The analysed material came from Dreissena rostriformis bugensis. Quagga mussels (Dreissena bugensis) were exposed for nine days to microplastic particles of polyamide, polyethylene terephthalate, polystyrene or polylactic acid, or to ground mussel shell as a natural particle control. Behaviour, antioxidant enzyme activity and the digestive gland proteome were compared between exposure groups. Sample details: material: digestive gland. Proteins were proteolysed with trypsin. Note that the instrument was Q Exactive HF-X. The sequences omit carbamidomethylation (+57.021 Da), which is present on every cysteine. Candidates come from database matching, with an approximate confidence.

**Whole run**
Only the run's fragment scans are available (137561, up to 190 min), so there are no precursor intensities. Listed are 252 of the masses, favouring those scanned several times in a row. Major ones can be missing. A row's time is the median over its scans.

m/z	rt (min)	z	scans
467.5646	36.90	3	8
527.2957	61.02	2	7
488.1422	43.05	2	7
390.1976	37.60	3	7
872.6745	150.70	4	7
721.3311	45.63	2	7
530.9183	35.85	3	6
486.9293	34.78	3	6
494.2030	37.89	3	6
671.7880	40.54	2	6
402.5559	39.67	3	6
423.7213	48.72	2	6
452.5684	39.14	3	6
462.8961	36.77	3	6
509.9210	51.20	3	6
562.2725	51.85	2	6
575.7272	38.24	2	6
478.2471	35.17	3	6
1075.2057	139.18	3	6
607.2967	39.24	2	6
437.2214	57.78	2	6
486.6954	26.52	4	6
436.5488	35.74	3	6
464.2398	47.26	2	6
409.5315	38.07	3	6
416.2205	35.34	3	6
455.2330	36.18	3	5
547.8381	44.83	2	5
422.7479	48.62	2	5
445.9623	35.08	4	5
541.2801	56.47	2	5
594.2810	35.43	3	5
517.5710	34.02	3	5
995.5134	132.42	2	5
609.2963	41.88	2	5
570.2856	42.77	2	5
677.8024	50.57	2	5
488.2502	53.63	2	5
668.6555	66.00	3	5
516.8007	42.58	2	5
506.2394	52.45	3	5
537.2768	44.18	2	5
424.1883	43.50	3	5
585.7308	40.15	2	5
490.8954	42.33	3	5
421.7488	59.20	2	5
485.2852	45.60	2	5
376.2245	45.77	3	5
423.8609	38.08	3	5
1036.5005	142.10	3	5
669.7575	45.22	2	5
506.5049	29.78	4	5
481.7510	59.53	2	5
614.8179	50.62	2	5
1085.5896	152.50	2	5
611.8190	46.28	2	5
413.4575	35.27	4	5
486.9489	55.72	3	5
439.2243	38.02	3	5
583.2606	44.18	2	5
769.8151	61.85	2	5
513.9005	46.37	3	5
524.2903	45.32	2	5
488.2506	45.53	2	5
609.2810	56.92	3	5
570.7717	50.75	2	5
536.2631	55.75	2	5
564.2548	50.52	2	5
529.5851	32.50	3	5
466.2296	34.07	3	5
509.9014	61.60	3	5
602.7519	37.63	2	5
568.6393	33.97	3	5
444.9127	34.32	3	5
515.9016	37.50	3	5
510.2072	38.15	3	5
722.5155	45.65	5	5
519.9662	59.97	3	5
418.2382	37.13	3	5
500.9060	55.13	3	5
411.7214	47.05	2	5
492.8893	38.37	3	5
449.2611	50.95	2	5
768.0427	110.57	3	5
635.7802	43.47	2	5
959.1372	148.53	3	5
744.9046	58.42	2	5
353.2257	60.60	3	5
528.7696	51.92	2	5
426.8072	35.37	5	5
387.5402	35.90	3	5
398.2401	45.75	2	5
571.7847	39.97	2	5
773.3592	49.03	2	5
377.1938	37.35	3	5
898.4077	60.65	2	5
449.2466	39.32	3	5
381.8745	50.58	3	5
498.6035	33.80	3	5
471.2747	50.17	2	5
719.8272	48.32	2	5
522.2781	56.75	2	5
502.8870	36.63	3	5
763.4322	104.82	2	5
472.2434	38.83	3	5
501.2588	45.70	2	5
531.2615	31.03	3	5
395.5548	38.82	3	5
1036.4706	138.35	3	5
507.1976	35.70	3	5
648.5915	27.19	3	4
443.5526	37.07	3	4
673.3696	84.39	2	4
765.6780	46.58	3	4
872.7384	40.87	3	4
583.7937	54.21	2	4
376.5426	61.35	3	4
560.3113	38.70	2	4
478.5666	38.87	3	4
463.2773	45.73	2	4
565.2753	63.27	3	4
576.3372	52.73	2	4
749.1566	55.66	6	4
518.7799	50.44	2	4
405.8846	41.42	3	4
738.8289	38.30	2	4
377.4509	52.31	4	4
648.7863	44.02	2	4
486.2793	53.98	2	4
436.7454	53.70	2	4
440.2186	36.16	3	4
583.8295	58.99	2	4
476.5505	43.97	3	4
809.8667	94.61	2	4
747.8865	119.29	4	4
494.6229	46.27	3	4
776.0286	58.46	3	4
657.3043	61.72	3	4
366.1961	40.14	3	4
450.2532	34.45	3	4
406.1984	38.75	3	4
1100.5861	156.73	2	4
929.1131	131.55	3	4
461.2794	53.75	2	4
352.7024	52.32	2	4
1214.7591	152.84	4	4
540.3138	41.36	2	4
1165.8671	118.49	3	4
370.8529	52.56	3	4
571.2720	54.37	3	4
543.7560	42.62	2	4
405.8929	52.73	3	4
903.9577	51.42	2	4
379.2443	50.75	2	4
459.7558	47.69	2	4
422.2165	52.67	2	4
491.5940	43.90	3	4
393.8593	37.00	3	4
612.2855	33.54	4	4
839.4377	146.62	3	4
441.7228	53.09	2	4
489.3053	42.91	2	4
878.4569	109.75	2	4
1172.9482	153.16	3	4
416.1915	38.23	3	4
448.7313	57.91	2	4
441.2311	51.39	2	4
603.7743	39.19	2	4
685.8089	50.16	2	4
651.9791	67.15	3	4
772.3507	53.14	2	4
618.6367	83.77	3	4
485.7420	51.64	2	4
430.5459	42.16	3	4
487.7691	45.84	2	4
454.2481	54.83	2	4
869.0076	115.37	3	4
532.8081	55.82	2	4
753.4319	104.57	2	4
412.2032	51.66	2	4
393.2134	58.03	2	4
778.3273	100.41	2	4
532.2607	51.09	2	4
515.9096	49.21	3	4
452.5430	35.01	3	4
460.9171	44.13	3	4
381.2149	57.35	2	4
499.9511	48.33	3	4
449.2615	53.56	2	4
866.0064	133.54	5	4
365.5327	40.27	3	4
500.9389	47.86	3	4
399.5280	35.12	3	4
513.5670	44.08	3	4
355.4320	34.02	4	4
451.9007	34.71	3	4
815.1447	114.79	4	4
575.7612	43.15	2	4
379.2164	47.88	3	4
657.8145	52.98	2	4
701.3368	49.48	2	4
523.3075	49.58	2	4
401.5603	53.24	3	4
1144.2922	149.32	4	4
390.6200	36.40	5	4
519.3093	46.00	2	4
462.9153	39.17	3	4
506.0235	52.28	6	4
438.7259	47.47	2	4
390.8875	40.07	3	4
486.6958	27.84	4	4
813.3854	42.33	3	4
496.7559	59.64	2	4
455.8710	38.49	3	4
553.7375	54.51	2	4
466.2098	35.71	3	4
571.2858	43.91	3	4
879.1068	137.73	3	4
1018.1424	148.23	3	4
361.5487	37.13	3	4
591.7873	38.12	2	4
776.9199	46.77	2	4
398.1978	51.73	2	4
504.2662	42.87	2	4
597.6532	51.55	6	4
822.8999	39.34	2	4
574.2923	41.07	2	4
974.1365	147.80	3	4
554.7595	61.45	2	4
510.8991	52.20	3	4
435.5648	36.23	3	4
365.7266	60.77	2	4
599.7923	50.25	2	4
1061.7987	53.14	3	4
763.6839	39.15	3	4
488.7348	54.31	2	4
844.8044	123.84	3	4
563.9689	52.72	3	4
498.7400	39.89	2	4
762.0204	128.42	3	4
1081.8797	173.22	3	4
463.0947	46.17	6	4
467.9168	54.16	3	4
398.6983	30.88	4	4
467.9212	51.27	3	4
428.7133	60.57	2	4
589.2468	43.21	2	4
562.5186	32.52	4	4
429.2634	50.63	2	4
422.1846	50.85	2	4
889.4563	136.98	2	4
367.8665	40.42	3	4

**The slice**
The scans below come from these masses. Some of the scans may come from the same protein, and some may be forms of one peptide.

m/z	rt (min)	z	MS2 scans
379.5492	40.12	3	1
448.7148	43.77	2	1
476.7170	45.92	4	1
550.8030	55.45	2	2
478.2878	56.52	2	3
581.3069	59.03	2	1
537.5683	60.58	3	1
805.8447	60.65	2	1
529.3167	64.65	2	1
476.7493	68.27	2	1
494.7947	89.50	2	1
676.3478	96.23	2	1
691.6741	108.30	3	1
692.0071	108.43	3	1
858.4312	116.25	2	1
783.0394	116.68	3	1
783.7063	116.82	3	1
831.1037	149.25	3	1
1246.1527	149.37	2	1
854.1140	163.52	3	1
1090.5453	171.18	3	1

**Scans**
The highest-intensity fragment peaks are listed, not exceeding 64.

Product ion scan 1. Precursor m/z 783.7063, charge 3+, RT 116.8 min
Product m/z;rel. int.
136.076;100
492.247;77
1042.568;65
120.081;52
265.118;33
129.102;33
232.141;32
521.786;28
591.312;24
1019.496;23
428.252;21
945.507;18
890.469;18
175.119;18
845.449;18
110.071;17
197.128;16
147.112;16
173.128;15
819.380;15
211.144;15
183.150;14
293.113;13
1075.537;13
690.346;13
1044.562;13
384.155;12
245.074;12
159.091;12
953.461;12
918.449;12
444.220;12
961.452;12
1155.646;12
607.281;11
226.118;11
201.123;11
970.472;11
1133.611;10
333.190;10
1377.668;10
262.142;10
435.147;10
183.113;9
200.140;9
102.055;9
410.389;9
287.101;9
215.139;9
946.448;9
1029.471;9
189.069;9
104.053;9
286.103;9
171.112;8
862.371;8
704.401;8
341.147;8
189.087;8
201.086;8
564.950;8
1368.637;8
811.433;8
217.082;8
Identified fragments: y1+ = 175.119, y2+ = 232.141, y4+ = 444.220, y5+ = 607.281, y8+ = 945.507, y9+ = 1042.568, y9++ = 521.786, y10+ = 1155.646, y17++ = 970.472, b2+ = 293.113, y18-NH3++ = 1019.496, a2+ = 265.118, internal-GYY = 384.155, E immonium = 102.055, M immonium = 104.053, Y immonium = 136.076
Match: YEDNGVGYYMLPPIKYPDGR selected as M+2
Chance of being right: 65%
Close rivals: YEDN[+0.9840]GVGYYMLPPIKYPDGR selected as M+1 [25%]

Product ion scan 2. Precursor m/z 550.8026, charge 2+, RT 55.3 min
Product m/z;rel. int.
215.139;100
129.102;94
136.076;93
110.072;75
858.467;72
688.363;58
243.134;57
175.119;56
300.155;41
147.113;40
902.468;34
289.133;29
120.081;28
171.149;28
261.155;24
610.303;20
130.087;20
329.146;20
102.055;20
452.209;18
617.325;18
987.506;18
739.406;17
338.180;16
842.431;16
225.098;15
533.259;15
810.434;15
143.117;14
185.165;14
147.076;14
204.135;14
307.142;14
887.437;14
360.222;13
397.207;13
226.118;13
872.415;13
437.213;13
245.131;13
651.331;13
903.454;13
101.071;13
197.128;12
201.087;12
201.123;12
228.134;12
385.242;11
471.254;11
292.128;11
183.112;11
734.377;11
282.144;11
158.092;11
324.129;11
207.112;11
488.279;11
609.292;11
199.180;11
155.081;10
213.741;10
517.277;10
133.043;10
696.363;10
Identified fragments: y1+ = 147.113, y2+ = 261.155, y3+ = 360.222, y4+ = 488.279, y5+ = 617.325, y6+ = 688.363, y8+ = 858.467, y9+ = 987.506, b2+ = 243.134, b3+ = 300.155, y1-H2O+ = 129.102, y1-NH3+ = 130.087, y4-NH3+ = 471.254, b3-H2O+ = 282.144, a2+ = 215.139, internal-AEQ = 329.146, Q immonium = 101.071, E immonium = 102.055
Match: LEGIAEQVNK
Chance of being right: 99%
Close rivals: none

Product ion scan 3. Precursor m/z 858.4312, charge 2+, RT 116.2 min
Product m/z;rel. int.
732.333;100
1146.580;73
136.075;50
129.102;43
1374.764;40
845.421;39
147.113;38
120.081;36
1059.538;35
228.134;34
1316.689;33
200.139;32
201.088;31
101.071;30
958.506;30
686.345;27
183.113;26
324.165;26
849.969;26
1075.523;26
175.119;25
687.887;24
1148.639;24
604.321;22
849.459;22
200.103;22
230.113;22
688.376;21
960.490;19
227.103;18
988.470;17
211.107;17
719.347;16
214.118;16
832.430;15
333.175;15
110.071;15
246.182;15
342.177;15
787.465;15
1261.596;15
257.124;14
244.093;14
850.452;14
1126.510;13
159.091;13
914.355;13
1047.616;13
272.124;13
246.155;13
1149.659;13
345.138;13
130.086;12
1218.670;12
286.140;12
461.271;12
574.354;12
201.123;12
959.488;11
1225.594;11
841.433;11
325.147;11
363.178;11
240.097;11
Identified fragments: y1+ = 175.119, y2+ = 246.155, y6+ = 732.333, y7+ = 845.421, y8+ = 958.506, y9+ = 1059.538, y10+ = 1146.580, y12+ = 1316.689, b2+ = 201.088, b3+ = 272.124, internal-AQG = 257.124, Q immonium = 101.071
Match: AEAQGLSTLLPEMEAR
Chance of being right: 99%
Close rivals: none
Apparently also in the isolation window: YTEHSTVGLAQQWDQLDQLGMR, 3+, precursor 859.41. Ions: y3+ = 363.178, y5+ = 604.321, y6+ = 719.347, y7+ = 832.430, y8+ = 960.490, b9+ = 988.470, y9+ = 1075.523, y10+ = 1261.596

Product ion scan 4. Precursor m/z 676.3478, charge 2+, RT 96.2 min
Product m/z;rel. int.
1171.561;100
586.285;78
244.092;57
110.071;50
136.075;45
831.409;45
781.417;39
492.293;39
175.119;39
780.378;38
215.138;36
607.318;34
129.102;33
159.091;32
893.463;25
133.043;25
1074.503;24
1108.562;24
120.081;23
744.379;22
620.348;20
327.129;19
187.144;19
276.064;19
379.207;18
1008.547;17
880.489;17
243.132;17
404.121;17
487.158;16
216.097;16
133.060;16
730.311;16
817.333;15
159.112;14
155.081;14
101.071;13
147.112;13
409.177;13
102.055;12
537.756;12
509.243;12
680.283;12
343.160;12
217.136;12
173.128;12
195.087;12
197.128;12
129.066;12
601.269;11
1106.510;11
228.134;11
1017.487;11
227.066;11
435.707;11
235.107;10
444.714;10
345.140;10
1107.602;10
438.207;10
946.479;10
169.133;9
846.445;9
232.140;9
Identified fragments: y1+ = 175.119, y5+ = 620.348, y6+ = 780.378, y7+ = 893.463, y9+ = 1108.562, b2+ = 243.132, a1+ = 102.055, a2+ = 215.138, Q immonium = 101.071, F immonium = 120.081, C(cam) immonium = 133.043
Match: ELSQLCGQFLR selected as M+1
Chance of being right: 75%
Close rivals: none

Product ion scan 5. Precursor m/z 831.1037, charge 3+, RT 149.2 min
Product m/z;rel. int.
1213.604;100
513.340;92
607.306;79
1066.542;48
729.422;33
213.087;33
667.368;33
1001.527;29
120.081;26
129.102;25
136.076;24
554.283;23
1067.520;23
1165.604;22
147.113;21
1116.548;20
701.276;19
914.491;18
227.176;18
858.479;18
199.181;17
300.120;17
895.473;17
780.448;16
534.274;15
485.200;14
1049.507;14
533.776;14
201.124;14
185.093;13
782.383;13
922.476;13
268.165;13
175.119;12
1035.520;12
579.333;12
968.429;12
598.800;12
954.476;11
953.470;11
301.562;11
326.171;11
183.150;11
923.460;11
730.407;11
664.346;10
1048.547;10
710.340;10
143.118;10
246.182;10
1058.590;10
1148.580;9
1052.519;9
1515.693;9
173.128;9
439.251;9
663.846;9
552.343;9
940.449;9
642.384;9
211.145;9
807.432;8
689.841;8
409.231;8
Identified fragments: y1+ = 147.113, y2+ = 246.182, y5+ = 513.340, y6+ = 642.384, y7+ = 729.422, y9+ = 914.491, y10+ = 1001.527, y11+ = 1116.548, y12+ = 1213.604, y12++ = 607.306, y13++ = 663.846, b2+ = 211.145, b3+ = 326.171, b4+ = 439.251, b5+ = 552.343, b6+ = 667.368, b7+ = 780.448, b8+ = 895.473, b10+ = 1066.542, b11+ = 1165.604, y1-H2O+ = 129.102, y12-NH3++ = 598.800, b10-H2O+ = 1048.547, b10-NH3+ = 1049.507, b11-NH3+ = 1148.580, a2+ = 183.150, internal-PD-CO = 185.093, internal-LL-CO = 199.181, internal-PD = 213.087, internal-LL = 227.176, internal-PGL = 268.165, internal-PDS = 300.120, internal-PDSGQ = 485.200, internal-PDLLD = 554.283, y13++ iso1 = 664.346
Match: LPDLLDIDNGVIPDSGQSEPGLVK
Chance of being right: 99%
Close rivals: none

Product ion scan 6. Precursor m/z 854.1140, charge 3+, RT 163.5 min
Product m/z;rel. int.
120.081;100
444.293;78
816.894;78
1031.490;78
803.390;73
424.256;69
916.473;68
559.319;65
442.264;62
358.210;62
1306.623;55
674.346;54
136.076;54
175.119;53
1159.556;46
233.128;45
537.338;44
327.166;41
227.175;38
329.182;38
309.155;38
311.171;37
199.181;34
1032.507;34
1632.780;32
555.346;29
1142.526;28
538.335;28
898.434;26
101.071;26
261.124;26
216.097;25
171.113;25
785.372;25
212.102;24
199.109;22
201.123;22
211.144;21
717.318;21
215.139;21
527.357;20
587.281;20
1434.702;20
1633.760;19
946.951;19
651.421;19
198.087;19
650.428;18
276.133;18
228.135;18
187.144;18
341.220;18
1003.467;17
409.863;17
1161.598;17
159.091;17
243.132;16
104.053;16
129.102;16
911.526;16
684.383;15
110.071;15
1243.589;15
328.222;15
Identified fragments: y1+ = 175.119, y4+ = 444.293, y5+ = 559.319, y6+ = 674.346, y7+ = 803.390, y8+ = 916.473, y9+ = 1031.490, y10+ = 1159.556, y11+ = 1306.623, y12+ = 1434.702, y14+ = 1632.780, y14++ = 816.894, y15++ = 898.434, y16++ = 946.951, b2+ = 227.175, b3+ = 341.220, b4+ = 442.264, b5+ = 555.346, y7-H2O+ = 785.372, y10-NH3+ = 1142.526, b4-H2O+ = 424.256, b5-H2O+ = 537.338, b6-H2O+ = 650.428, b8-NH3+ = 911.526, a2+ = 199.181, a5+ = 527.357, internal-PT-CO = 171.113, internal-TI-CO = 187.144, internal-NT-H2O = 198.087, internal-PT = 199.109, internal-LP = 211.144, internal-TI = 215.139, internal-NT = 216.097, internal-LN = 228.135, internal-PY-CO = 233.128, internal-LE = 243.132, internal-PY = 261.124, internal-QF = 276.133, internal-PTQ-H2O = 309.155, internal-LNT-H2O = 311.171, internal-PTQ = 327.166, internal-TIL = 328.222, internal-LNT = 329.182, internal-PYPTQ = 587.281, internal-PTQFQD = 717.318, Q immonium = 101.071, F immonium = 120.081, Y immonium = 136.076
Match: LLNTILPYPTQFQDLEDDGVLR
Chance of being right: 99%
Close rivals: none

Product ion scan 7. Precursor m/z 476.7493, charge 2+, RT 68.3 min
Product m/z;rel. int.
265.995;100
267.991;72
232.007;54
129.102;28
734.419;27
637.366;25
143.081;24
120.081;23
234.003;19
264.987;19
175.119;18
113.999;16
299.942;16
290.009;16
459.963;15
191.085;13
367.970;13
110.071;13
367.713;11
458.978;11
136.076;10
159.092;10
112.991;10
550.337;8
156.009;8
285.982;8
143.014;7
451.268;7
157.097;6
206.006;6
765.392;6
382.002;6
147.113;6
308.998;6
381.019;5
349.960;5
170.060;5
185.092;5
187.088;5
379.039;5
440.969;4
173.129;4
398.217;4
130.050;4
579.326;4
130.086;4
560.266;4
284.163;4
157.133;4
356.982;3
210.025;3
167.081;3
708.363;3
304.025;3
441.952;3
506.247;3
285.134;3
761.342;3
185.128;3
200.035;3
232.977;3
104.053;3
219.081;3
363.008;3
Identified fragments: y1+ = 175.119, y3+ = 451.268, y4+ = 550.337, y5+ = 637.366, y6+ = 734.419, y6++ = 367.713, b2+ = 219.081, a2+ = 191.085, M immonium = 104.053, Y immonium = 136.076
Match: SMPSVIYR
Chance of being right: 98%
Close rivals: none

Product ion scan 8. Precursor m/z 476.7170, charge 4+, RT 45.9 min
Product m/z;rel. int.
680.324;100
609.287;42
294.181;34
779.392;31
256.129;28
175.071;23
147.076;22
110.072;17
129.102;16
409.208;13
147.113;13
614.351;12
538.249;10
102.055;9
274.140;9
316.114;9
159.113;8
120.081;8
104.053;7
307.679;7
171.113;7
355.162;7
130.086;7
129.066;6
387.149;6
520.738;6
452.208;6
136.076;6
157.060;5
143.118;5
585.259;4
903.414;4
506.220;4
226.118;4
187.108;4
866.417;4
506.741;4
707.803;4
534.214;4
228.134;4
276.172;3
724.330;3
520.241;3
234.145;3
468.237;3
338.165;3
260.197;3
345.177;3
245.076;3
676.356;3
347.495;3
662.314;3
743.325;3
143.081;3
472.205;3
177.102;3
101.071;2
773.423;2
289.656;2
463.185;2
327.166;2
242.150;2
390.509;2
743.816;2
Identified fragments: y1+ = 147.113, y2+ = 234.145, b7+ = 903.414, b7++ = 452.208, b8++ = 520.738, b8+++ = 347.495, b9++ = 585.259, b9+++ = 390.509, b11++ = 707.803, b11+++ = 472.205, b12++ = 743.325, y1-H2O+ = 129.102, y1-NH3+ = 130.086, b5-H2O+ = 609.287, internal-EGFE = 463.185, E immonium = 102.055, M immonium = 104.053, H immonium = 110.072, F immonium = 120.081
Match: HRFEGFEHEMNANASK
Chance of being right: 90%
Close rivals: none

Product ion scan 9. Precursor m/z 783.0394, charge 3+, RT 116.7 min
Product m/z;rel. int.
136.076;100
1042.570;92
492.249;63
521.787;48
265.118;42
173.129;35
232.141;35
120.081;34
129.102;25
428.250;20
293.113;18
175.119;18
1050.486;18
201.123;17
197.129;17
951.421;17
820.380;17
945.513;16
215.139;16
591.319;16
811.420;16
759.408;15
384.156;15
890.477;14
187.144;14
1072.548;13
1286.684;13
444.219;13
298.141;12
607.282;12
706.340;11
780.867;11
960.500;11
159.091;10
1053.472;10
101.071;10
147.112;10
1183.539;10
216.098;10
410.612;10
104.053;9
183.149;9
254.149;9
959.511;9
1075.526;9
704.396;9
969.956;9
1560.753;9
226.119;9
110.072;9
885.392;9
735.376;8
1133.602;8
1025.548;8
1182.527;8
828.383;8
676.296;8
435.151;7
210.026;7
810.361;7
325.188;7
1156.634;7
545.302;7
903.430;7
Identified fragments: y1+ = 175.119, y2+ = 232.141, y4+ = 444.219, y5+ = 607.282, y6+ = 735.376, y8+ = 945.513, y9+ = 1042.570, y9++ = 521.787, y11+ = 1286.684, b2+ = 293.113, y9-NH3+ = 1025.548, a2+ = 265.118, internal-GYY = 384.156, M immonium = 104.053, Y immonium = 136.076
Match: YEDNGVGYYMLPPIKYPDGR
Chance of being right: 90%
Close rivals: none

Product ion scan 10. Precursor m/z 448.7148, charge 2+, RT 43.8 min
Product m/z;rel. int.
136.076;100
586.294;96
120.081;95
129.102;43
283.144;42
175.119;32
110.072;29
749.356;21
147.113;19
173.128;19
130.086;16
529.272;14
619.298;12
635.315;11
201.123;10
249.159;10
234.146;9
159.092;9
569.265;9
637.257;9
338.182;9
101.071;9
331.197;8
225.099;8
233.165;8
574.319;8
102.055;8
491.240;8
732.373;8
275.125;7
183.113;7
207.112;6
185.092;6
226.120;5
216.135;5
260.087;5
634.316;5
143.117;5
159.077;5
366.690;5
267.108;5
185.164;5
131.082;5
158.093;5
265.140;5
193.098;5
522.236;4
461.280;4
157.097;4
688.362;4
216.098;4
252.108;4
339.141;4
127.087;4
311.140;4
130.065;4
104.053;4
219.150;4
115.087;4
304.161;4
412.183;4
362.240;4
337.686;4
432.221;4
Identified fragments: y1+ = 175.119, y2+ = 304.161, y3+ = 432.221, y4+ = 529.272, y4++ = 265.140, y5+ = 586.294, y6+ = 749.356, b2+ = 311.140, y1-NH3+ = 158.093, y5-NH3+ = 569.265, a2+ = 283.144, internal-PQ = 226.120, internal-GPQE = 412.183, Q immonium = 101.071, E immonium = 102.055, F immonium = 120.081, Y immonium = 136.076
Match: FYGPQER
Chance of being right: 99%
Close rivals: none

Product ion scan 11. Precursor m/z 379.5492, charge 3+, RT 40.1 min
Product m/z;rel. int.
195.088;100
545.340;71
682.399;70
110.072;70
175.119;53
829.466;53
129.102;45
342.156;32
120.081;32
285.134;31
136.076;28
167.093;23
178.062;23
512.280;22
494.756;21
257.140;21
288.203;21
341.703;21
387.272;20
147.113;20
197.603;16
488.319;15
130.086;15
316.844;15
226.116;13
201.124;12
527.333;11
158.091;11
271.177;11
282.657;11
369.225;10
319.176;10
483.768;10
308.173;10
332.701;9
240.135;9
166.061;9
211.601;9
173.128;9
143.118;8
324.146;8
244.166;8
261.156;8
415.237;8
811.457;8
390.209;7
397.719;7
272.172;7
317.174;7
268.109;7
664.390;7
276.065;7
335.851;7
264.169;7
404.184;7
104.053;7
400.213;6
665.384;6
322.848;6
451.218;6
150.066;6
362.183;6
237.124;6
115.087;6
Identified fragments: y1+ = 175.119, y2+ = 288.203, y3+ = 387.272, y4+ = 488.319, y5+ = 545.340, y6+ = 682.399, y6++ = 341.703, y7+ = 829.466, y7++ = 415.237, y8++ = 483.768, y8+++ = 322.848, y9++ = 512.280, b3+ = 308.173, y1-NH3+ = 158.091, y2-NH3+ = 271.177, y5-H2O+ = 527.333, y5-H2O++ = 264.169, y6-H2O+ = 664.390, y6-H2O++ = 332.701, y7-H2O+ = 811.457, a2+ = 143.118, internal-GH-CO = 167.093, internal-TV-CO = 173.128, internal-GH = 195.088, internal-TV = 201.124, internal-HF-CO = 257.140, internal-HF = 285.134, internal-GHF = 342.156, H immonium = 110.072, F immonium = 120.081
Match: LGHFHGTVLR
Chance of being right: 99%
Close rivals: none

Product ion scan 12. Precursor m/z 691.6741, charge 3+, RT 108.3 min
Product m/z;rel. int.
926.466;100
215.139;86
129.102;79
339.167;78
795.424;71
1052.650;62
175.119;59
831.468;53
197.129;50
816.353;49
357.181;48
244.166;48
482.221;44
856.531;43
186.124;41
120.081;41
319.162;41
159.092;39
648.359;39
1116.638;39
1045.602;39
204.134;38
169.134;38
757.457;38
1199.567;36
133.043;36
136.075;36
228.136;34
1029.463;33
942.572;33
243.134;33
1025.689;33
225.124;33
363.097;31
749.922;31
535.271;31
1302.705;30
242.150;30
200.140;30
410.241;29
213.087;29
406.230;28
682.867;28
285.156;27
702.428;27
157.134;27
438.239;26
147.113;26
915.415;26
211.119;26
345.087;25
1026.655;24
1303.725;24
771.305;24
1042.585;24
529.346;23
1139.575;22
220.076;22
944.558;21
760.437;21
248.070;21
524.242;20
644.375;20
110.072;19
Identified fragments: y1+ = 175.119, y6+ = 760.437, y7+ = 831.468, y8+ = 944.558, y9+ = 1045.602, y10+ = 1116.638, y11+ = 1302.705, y13++ = 749.922, b2+ = 248.070, b3+ = 363.097, b7+ = 771.305, y3-NH3++ = 200.140, b3-H2O+ = 345.087, a1+ = 133.043, a2+ = 220.076, W immonium = 159.092
Match: CSDPDPVWATLAQESIKR
Chance of being right: 99%
Close rivals: none
Apparently also in the isolation window: ELNVMFIETSAK, 2+, precursor 691.35. Ions: y1+ = 147.113, b2+ = 243.134, y4+ = 406.230, y5+ = 535.271, y6+ = 648.359, y7+ = 795.424, y8+ = 926.466, y10+ = 1139.575

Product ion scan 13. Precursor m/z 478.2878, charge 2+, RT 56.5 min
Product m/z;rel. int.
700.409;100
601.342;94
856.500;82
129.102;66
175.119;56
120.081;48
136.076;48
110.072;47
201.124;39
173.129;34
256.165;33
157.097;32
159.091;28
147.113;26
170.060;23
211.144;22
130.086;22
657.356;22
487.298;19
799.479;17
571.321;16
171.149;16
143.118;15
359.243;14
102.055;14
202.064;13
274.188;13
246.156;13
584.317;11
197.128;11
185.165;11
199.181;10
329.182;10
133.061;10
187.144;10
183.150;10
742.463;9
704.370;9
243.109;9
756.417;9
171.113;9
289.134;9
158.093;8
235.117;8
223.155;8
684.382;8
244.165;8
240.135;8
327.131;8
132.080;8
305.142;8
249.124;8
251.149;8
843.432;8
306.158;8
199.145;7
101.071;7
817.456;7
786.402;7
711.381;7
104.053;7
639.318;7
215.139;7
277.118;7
Identified fragments: y1+ = 175.119, y2+ = 246.156, y3+ = 359.243, y4+ = 487.298, y5+ = 601.342, y6+ = 700.409, y7+ = 799.479, y8+ = 856.500, b2+ = 157.097, b3+ = 256.165, y1-NH3+ = 158.093, y5-NH3+ = 584.317, a2+ = 129.102, internal-VV-CO = 171.149, internal-VV = 199.145, internal-NQ = 243.109, Q immonium = 101.071
Match: VGVVNQLAR
Chance of being right: 99%
Close rivals: none

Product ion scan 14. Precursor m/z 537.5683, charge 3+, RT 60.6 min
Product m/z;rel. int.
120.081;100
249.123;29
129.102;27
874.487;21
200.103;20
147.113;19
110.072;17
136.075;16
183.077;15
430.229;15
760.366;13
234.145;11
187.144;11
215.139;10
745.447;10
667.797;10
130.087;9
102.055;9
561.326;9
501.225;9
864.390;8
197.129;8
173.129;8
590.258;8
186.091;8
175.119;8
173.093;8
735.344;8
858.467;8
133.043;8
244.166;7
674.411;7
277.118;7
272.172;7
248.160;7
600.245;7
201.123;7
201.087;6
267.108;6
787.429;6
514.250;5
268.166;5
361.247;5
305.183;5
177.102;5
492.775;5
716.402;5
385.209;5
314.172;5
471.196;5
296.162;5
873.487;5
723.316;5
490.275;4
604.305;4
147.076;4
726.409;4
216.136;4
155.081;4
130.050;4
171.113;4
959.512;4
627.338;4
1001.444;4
Identified fragments: y1+ = 147.113, y2+ = 234.145, y3+ = 305.183, y6+ = 604.305, y7+ = 735.344, y8+ = 864.390, y9+ = 1001.444, y9++ = 501.225, y12++ = 667.797, b2+ = 277.118, y1-H2O+ = 129.102, y1-NH3+ = 130.087, y2-H2O+ = 216.136, y13-H2O++ = 723.316, a2+ = 249.123, internal-GFEH = 471.196, E immonium = 102.055, H immonium = 110.072, F immonium = 120.081
Match: FEGFEHEMNANASK
Chance of being right: 99%
Close rivals: none
Apparently also in the isolation window: AQEALAEITK, 2+, precursor 537.29. Ions: b2+ = 200.103, y2+ = 248.160, y3+ = 361.247, y5+ = 561.326, y6+ = 674.411, y7+ = 745.447, y8+ = 874.487

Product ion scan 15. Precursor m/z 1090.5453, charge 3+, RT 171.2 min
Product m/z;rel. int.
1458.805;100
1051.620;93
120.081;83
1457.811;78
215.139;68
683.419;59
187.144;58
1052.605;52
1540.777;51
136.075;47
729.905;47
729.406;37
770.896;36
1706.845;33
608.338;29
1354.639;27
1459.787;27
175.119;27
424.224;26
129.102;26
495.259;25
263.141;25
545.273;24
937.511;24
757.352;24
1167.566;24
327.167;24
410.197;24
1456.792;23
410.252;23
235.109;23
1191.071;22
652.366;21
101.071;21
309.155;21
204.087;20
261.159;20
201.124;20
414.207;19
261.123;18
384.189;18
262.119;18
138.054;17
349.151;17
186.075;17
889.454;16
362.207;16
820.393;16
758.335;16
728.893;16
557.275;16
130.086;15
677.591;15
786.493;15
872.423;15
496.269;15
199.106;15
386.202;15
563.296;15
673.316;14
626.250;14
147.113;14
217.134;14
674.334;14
Identified fragments: none made
Match: no peptide assigned

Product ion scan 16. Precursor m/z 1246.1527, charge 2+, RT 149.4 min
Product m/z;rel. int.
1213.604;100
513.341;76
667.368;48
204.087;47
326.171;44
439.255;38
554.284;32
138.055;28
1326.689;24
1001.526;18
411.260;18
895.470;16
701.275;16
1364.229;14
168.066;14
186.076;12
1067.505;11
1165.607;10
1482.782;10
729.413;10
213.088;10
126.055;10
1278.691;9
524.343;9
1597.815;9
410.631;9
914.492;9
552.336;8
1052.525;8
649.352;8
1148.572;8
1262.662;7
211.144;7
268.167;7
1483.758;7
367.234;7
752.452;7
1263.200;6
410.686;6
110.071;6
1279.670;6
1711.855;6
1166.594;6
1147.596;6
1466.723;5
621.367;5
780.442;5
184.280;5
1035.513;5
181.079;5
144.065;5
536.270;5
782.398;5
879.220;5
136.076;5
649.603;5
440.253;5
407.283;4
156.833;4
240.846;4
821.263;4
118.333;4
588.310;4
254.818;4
Same neutral mass as scan 5, in a different charge state and at about the same time. Recurring here: scan 5's b7+, b8+, b11+, y5+, y7+, y9+, y10+ and y12+.
Identified fragments: y5+ = 513.341, y7+ = 729.413, y9+ = 914.492, y10+ = 1001.526, y12+ = 1213.604, y13+ = 1326.689, y15+ = 1482.782, y17+ = 1711.855, b2+ = 211.144, b3+ = 326.171, b4+ = 439.255, b5+ = 552.336, b6+ = 667.368, b7+ = 780.442, b8+ = 895.470, b11+ = 1165.607, b12+ = 1278.691, b6-H2O+ = 649.352, b11-H2O+ = 1147.596, b11-NH3+ = 1148.572, a4+ = 411.260, a5+ = 524.343, a7+ = 752.452, internal-PD = 213.088, internal-PGL = 268.167, internal-GVIP = 367.234, internal-PDLLD = 554.284
Match: LPDLLDIDNGVIPDSGQSEPGLVK
Chance of being right: 99%
Close rivals: none

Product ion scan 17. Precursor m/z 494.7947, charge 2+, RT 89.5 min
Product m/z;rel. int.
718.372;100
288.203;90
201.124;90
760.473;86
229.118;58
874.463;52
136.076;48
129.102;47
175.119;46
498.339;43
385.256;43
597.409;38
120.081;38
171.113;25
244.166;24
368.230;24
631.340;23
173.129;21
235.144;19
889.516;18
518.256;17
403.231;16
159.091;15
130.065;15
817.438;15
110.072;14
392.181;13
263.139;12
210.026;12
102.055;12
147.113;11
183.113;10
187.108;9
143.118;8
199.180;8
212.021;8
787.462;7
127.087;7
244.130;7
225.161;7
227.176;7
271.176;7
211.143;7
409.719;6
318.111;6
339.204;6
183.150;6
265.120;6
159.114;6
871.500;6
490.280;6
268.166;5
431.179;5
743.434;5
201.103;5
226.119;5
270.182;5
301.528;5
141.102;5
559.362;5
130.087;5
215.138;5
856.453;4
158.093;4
Identified fragments: y1+ = 175.119, y2+ = 288.203, y3+ = 385.256, y4+ = 498.339, y5+ = 597.409, y6+ = 760.473, y7+ = 889.516, b2+ = 229.118, b3+ = 392.181, y1-NH3+ = 158.093, y2-NH3+ = 271.176, y3-NH3+ = 368.230, y7-H2O+ = 871.500, a2+ = 201.124, internal-IP-CO = 183.150, internal-IP = 211.143, internal-YV-CO = 235.144, internal-YV = 263.139, E immonium = 102.055, Y immonium = 136.076
Match: VEYVIPLR
Chance of being right: 99%
Close rivals: none

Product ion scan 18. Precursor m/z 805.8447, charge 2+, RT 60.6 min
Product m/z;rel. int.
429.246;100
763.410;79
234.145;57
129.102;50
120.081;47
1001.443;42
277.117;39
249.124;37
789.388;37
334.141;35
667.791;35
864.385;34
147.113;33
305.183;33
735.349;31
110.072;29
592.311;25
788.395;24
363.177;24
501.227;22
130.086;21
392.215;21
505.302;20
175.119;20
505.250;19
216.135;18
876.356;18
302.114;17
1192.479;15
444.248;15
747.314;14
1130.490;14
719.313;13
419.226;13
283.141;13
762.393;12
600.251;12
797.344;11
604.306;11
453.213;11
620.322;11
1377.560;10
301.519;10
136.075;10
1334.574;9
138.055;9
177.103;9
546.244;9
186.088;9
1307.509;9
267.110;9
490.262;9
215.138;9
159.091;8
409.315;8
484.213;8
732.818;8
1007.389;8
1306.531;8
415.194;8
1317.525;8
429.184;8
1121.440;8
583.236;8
The same neutral mass as scan 14, at another charge and at about the same time. The peaks in common include scan 14's y2+, y3+, y6+, y7+, y8+, y9+, y9++ and y12++.
Identified fragments: y1+ = 147.113, y2+ = 234.145, y3+ = 305.183, y4+ = 419.226, y5+ = 490.262, y6+ = 604.306, y7+ = 735.349, y8+ = 864.385, y9+ = 1001.443, y9++ = 501.227, y10+ = 1130.490, y12+ = 1334.574, y12++ = 667.791, b2+ = 277.117, b3+ = 334.141, b6+ = 747.314, b7+ = 876.356, b8+ = 1007.389, b9+ = 1121.440, b10+ = 1192.479, b11+ = 1306.531, b12+ = 1377.560, y1-H2O+ = 129.102, y1-NH3+ = 130.086, y2-H2O+ = 216.135, a2+ = 249.124, a6+ = 719.313, precursor-NH3++ = 797.344, internal-NA = 186.088, internal-EH = 267.110, H immonium = 110.072, F immonium = 120.081
Match: FEGFEHEMNANASK
Chance of being right: 99%
Close rivals: none

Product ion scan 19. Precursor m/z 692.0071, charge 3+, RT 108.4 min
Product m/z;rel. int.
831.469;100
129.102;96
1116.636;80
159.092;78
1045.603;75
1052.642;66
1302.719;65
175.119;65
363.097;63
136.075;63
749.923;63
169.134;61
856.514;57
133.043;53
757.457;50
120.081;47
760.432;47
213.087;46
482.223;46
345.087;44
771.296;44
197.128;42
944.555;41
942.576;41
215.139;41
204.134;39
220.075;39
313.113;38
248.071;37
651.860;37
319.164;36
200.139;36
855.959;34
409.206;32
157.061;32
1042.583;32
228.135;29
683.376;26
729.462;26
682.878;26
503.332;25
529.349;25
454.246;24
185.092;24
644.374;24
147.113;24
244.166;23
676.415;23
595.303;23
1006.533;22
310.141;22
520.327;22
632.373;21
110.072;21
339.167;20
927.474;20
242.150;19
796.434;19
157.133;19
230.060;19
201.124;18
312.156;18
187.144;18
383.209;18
Identified fragments: y1+ = 175.119, y4+ = 503.332, y5+ = 632.373, y6+ = 760.432, y7+ = 831.469, y8+ = 944.555, y9+ = 1045.603, y10+ = 1116.636, y11+ = 1302.719, y11++ = 651.860, y13++ = 749.923, y15++ = 855.959, b2+ = 248.071, b3+ = 363.097, b7+ = 771.296, y3-NH3++ = 200.139, b2-H2O+ = 230.060, b3-H2O+ = 345.087, a1+ = 133.043, a2+ = 220.075, internal-PV-CO = 169.134, internal-DP-CO = 185.092, internal-TL-CO = 187.144, internal-PV = 197.128, internal-SI = 201.124, internal-DP = 213.087, internal-TL = 215.139, internal-PDP = 310.141, internal-DPV = 312.156, internal-PVW = 383.209, internal-PDPV = 409.206, internal-PVWA = 454.246, W immonium = 159.092
Match: CSDPDPVWATLAQESIKR selected as M+1
Chance of being right: 99%
Close rivals: none

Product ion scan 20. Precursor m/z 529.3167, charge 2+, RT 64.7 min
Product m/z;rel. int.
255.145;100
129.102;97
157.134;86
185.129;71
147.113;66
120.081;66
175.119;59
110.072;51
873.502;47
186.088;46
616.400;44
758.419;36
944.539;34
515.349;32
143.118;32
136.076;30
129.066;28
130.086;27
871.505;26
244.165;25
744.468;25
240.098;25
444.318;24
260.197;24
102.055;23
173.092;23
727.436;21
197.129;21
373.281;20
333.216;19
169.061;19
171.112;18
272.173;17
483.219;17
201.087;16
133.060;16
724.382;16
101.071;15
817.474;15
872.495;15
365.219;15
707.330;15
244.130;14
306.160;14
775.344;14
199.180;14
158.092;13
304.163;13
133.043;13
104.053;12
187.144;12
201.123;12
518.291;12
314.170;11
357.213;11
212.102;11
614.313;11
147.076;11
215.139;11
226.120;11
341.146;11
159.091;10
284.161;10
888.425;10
Identified fragments: y1+ = 147.113, y2+ = 260.197, y3+ = 373.281, y4+ = 444.318, y5+ = 515.349, y6+ = 616.400, y7+ = 744.468, y8+ = 873.502, y9+ = 944.539, b2+ = 185.129, b3+ = 314.170, b6+ = 614.313, y1-H2O+ = 129.102, y1-NH3+ = 130.086, y7-NH3+ = 727.436, a2+ = 157.134, internal-TAA-H2O = 226.120, internal-TAA = 244.130, internal-TAAL = 357.213, Q immonium = 101.071, E immonium = 102.055
Match: LAEQTAALIK
Chance of being right: 99%
Close rivals: none

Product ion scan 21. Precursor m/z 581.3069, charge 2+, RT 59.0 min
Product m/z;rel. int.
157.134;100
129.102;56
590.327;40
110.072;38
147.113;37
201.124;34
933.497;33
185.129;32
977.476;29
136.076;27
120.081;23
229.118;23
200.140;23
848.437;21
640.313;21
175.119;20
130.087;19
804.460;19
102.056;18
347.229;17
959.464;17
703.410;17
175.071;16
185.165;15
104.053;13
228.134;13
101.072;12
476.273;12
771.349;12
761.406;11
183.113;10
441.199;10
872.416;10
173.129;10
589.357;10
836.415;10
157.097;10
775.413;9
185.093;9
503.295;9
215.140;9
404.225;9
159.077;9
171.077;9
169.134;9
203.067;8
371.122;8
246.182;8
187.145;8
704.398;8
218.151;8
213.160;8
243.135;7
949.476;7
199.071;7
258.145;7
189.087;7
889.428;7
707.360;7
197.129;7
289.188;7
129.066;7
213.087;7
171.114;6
Identified fragments: y1+ = 147.113, y2+ = 246.182, y3+ = 347.229, y4+ = 476.273, y5+ = 589.357, y7+ = 761.406, y8+ = 848.437, y9+ = 977.476, b2+ = 185.129, y1-H2O+ = 129.102, y1-NH3+ = 130.087, y9-H2O+ = 959.464, a2+ = 157.134, E immonium = 102.056
Match: AIESGDLETVK
Chance of being right: 90%
Close rivals: none

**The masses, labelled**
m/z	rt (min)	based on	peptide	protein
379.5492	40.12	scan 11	LGHFHGTVLR	FAD dependent oxidoreductase domain-containing protein (A0A9D4KN95)
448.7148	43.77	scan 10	FYGPQER	Peroxiredoxin-like 2A (A0A9D4RCD8)
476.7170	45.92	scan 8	HRFEGFEHEMNANASK	Uncharacterized protein (A0A9D4LF77)
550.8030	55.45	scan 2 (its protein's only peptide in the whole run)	LEGIAEQVNK	T-complex protein 11-like protein 1 (A0A9D4QLZ1) (rests on one peptide)
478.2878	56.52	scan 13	VGVVNQLAR	Uncharacterized protein (A0A9D4LF77)
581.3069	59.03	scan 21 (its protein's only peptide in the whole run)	AIESGDLETVK	Uncharacterized protein (A0A9D4QTS0) (rests on one peptide)
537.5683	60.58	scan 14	FEGFEHEMNANASK	Uncharacterized protein (A0A9D4LF77)
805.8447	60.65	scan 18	FEGFEHEMNANASK	Uncharacterized protein (A0A9D4LF77)
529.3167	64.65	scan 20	LAEQTAALIK	FAD dependent oxidoreductase domain-containing protein (A0A9D4KN95)
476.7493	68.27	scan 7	SMPSVIYR	FAD dependent oxidoreductase domain-containing protein (A0A9D4KN95)
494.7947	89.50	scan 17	VEYVIPLR	C-mannosyltransferase DPY19L3 (A0A9D4D6Q8)
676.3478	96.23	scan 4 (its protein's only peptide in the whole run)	ELSQLCGQFLR selected as M+1 (uncertain)	T-complex protein 11-like protein 1 (A0A9D4QLZ1), if the peptide is right (rests on one peptide)
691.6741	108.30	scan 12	CSDPDPVWATLAQESIKR	FAD dependent oxidoreductase domain-containing protein (A0A9D4KN95)
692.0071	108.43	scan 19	CSDPDPVWATLAQESIKR selected as M+1	FAD dependent oxidoreductase domain-containing protein (A0A9D4KN95)
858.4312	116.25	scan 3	AEAQGLSTLLPEMEAR	Peroxiredoxin-like 2A (A0A9D4RCD8)
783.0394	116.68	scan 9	YEDNGVGYYMLPPIKYPDGR	FAD dependent oxidoreductase domain-containing protein (A0A9D4KN95)
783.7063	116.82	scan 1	YEDNGVGYYMLPPIKYPDGR selected as M+2 (uncertain)	FAD dependent oxidoreductase domain-containing protein (A0A9D4KN95)
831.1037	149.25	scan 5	LPDLLDIDNGVIPDSGQSEPGLVK	C-mannosyltransferase DPY19L3 (A0A9D4D6Q8)
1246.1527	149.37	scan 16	LPDLLDIDNGVIPDSGQSEPGLVK	C-mannosyltransferase DPY19L3 (A0A9D4D6Q8)
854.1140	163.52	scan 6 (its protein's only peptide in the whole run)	LLNTILPYPTQFQDLEDDGVLR	Receptor protein-tyrosine kinase (A0A9D4K8P2) (rests on one peptide)
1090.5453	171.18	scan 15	not assigned	-

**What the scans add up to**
- Scans 1, 7, 9, 11, 12, 19 and 20: 5 peptides of FAD dependent oxidoreductase domain-containing protein (DPMN_115864, A0A9D4KN95, Dreissena polymorpha). These scans cover residues 59-76, 252-259, 273-292, 297-306 and 325-334 of its 433 residues.
- Scans 3 and 10: 2 peptides of Peroxiredoxin-like 2A (DPMN_026062, A0A9D4RCD8, Dreissena polymorpha). These scans cover residues 4-19 and 53-59 of its 137 residues.
- Scans 5, 16 and 17: 2 peptides of C-mannosyltransferase DPY19L3 (DPMN_045653, A0A9D4D6Q8, Dreissena polymorpha). These scans cover residues 202-209 and 654-677 of its 713 residues.
- Scans 8, 13, 14 and 18: 3 peptides of Uncharacterized protein (DPMN_099617, A0A9D4LF77, Dreissena polymorpha). These scans cover residues 15-39 of its 67 residues.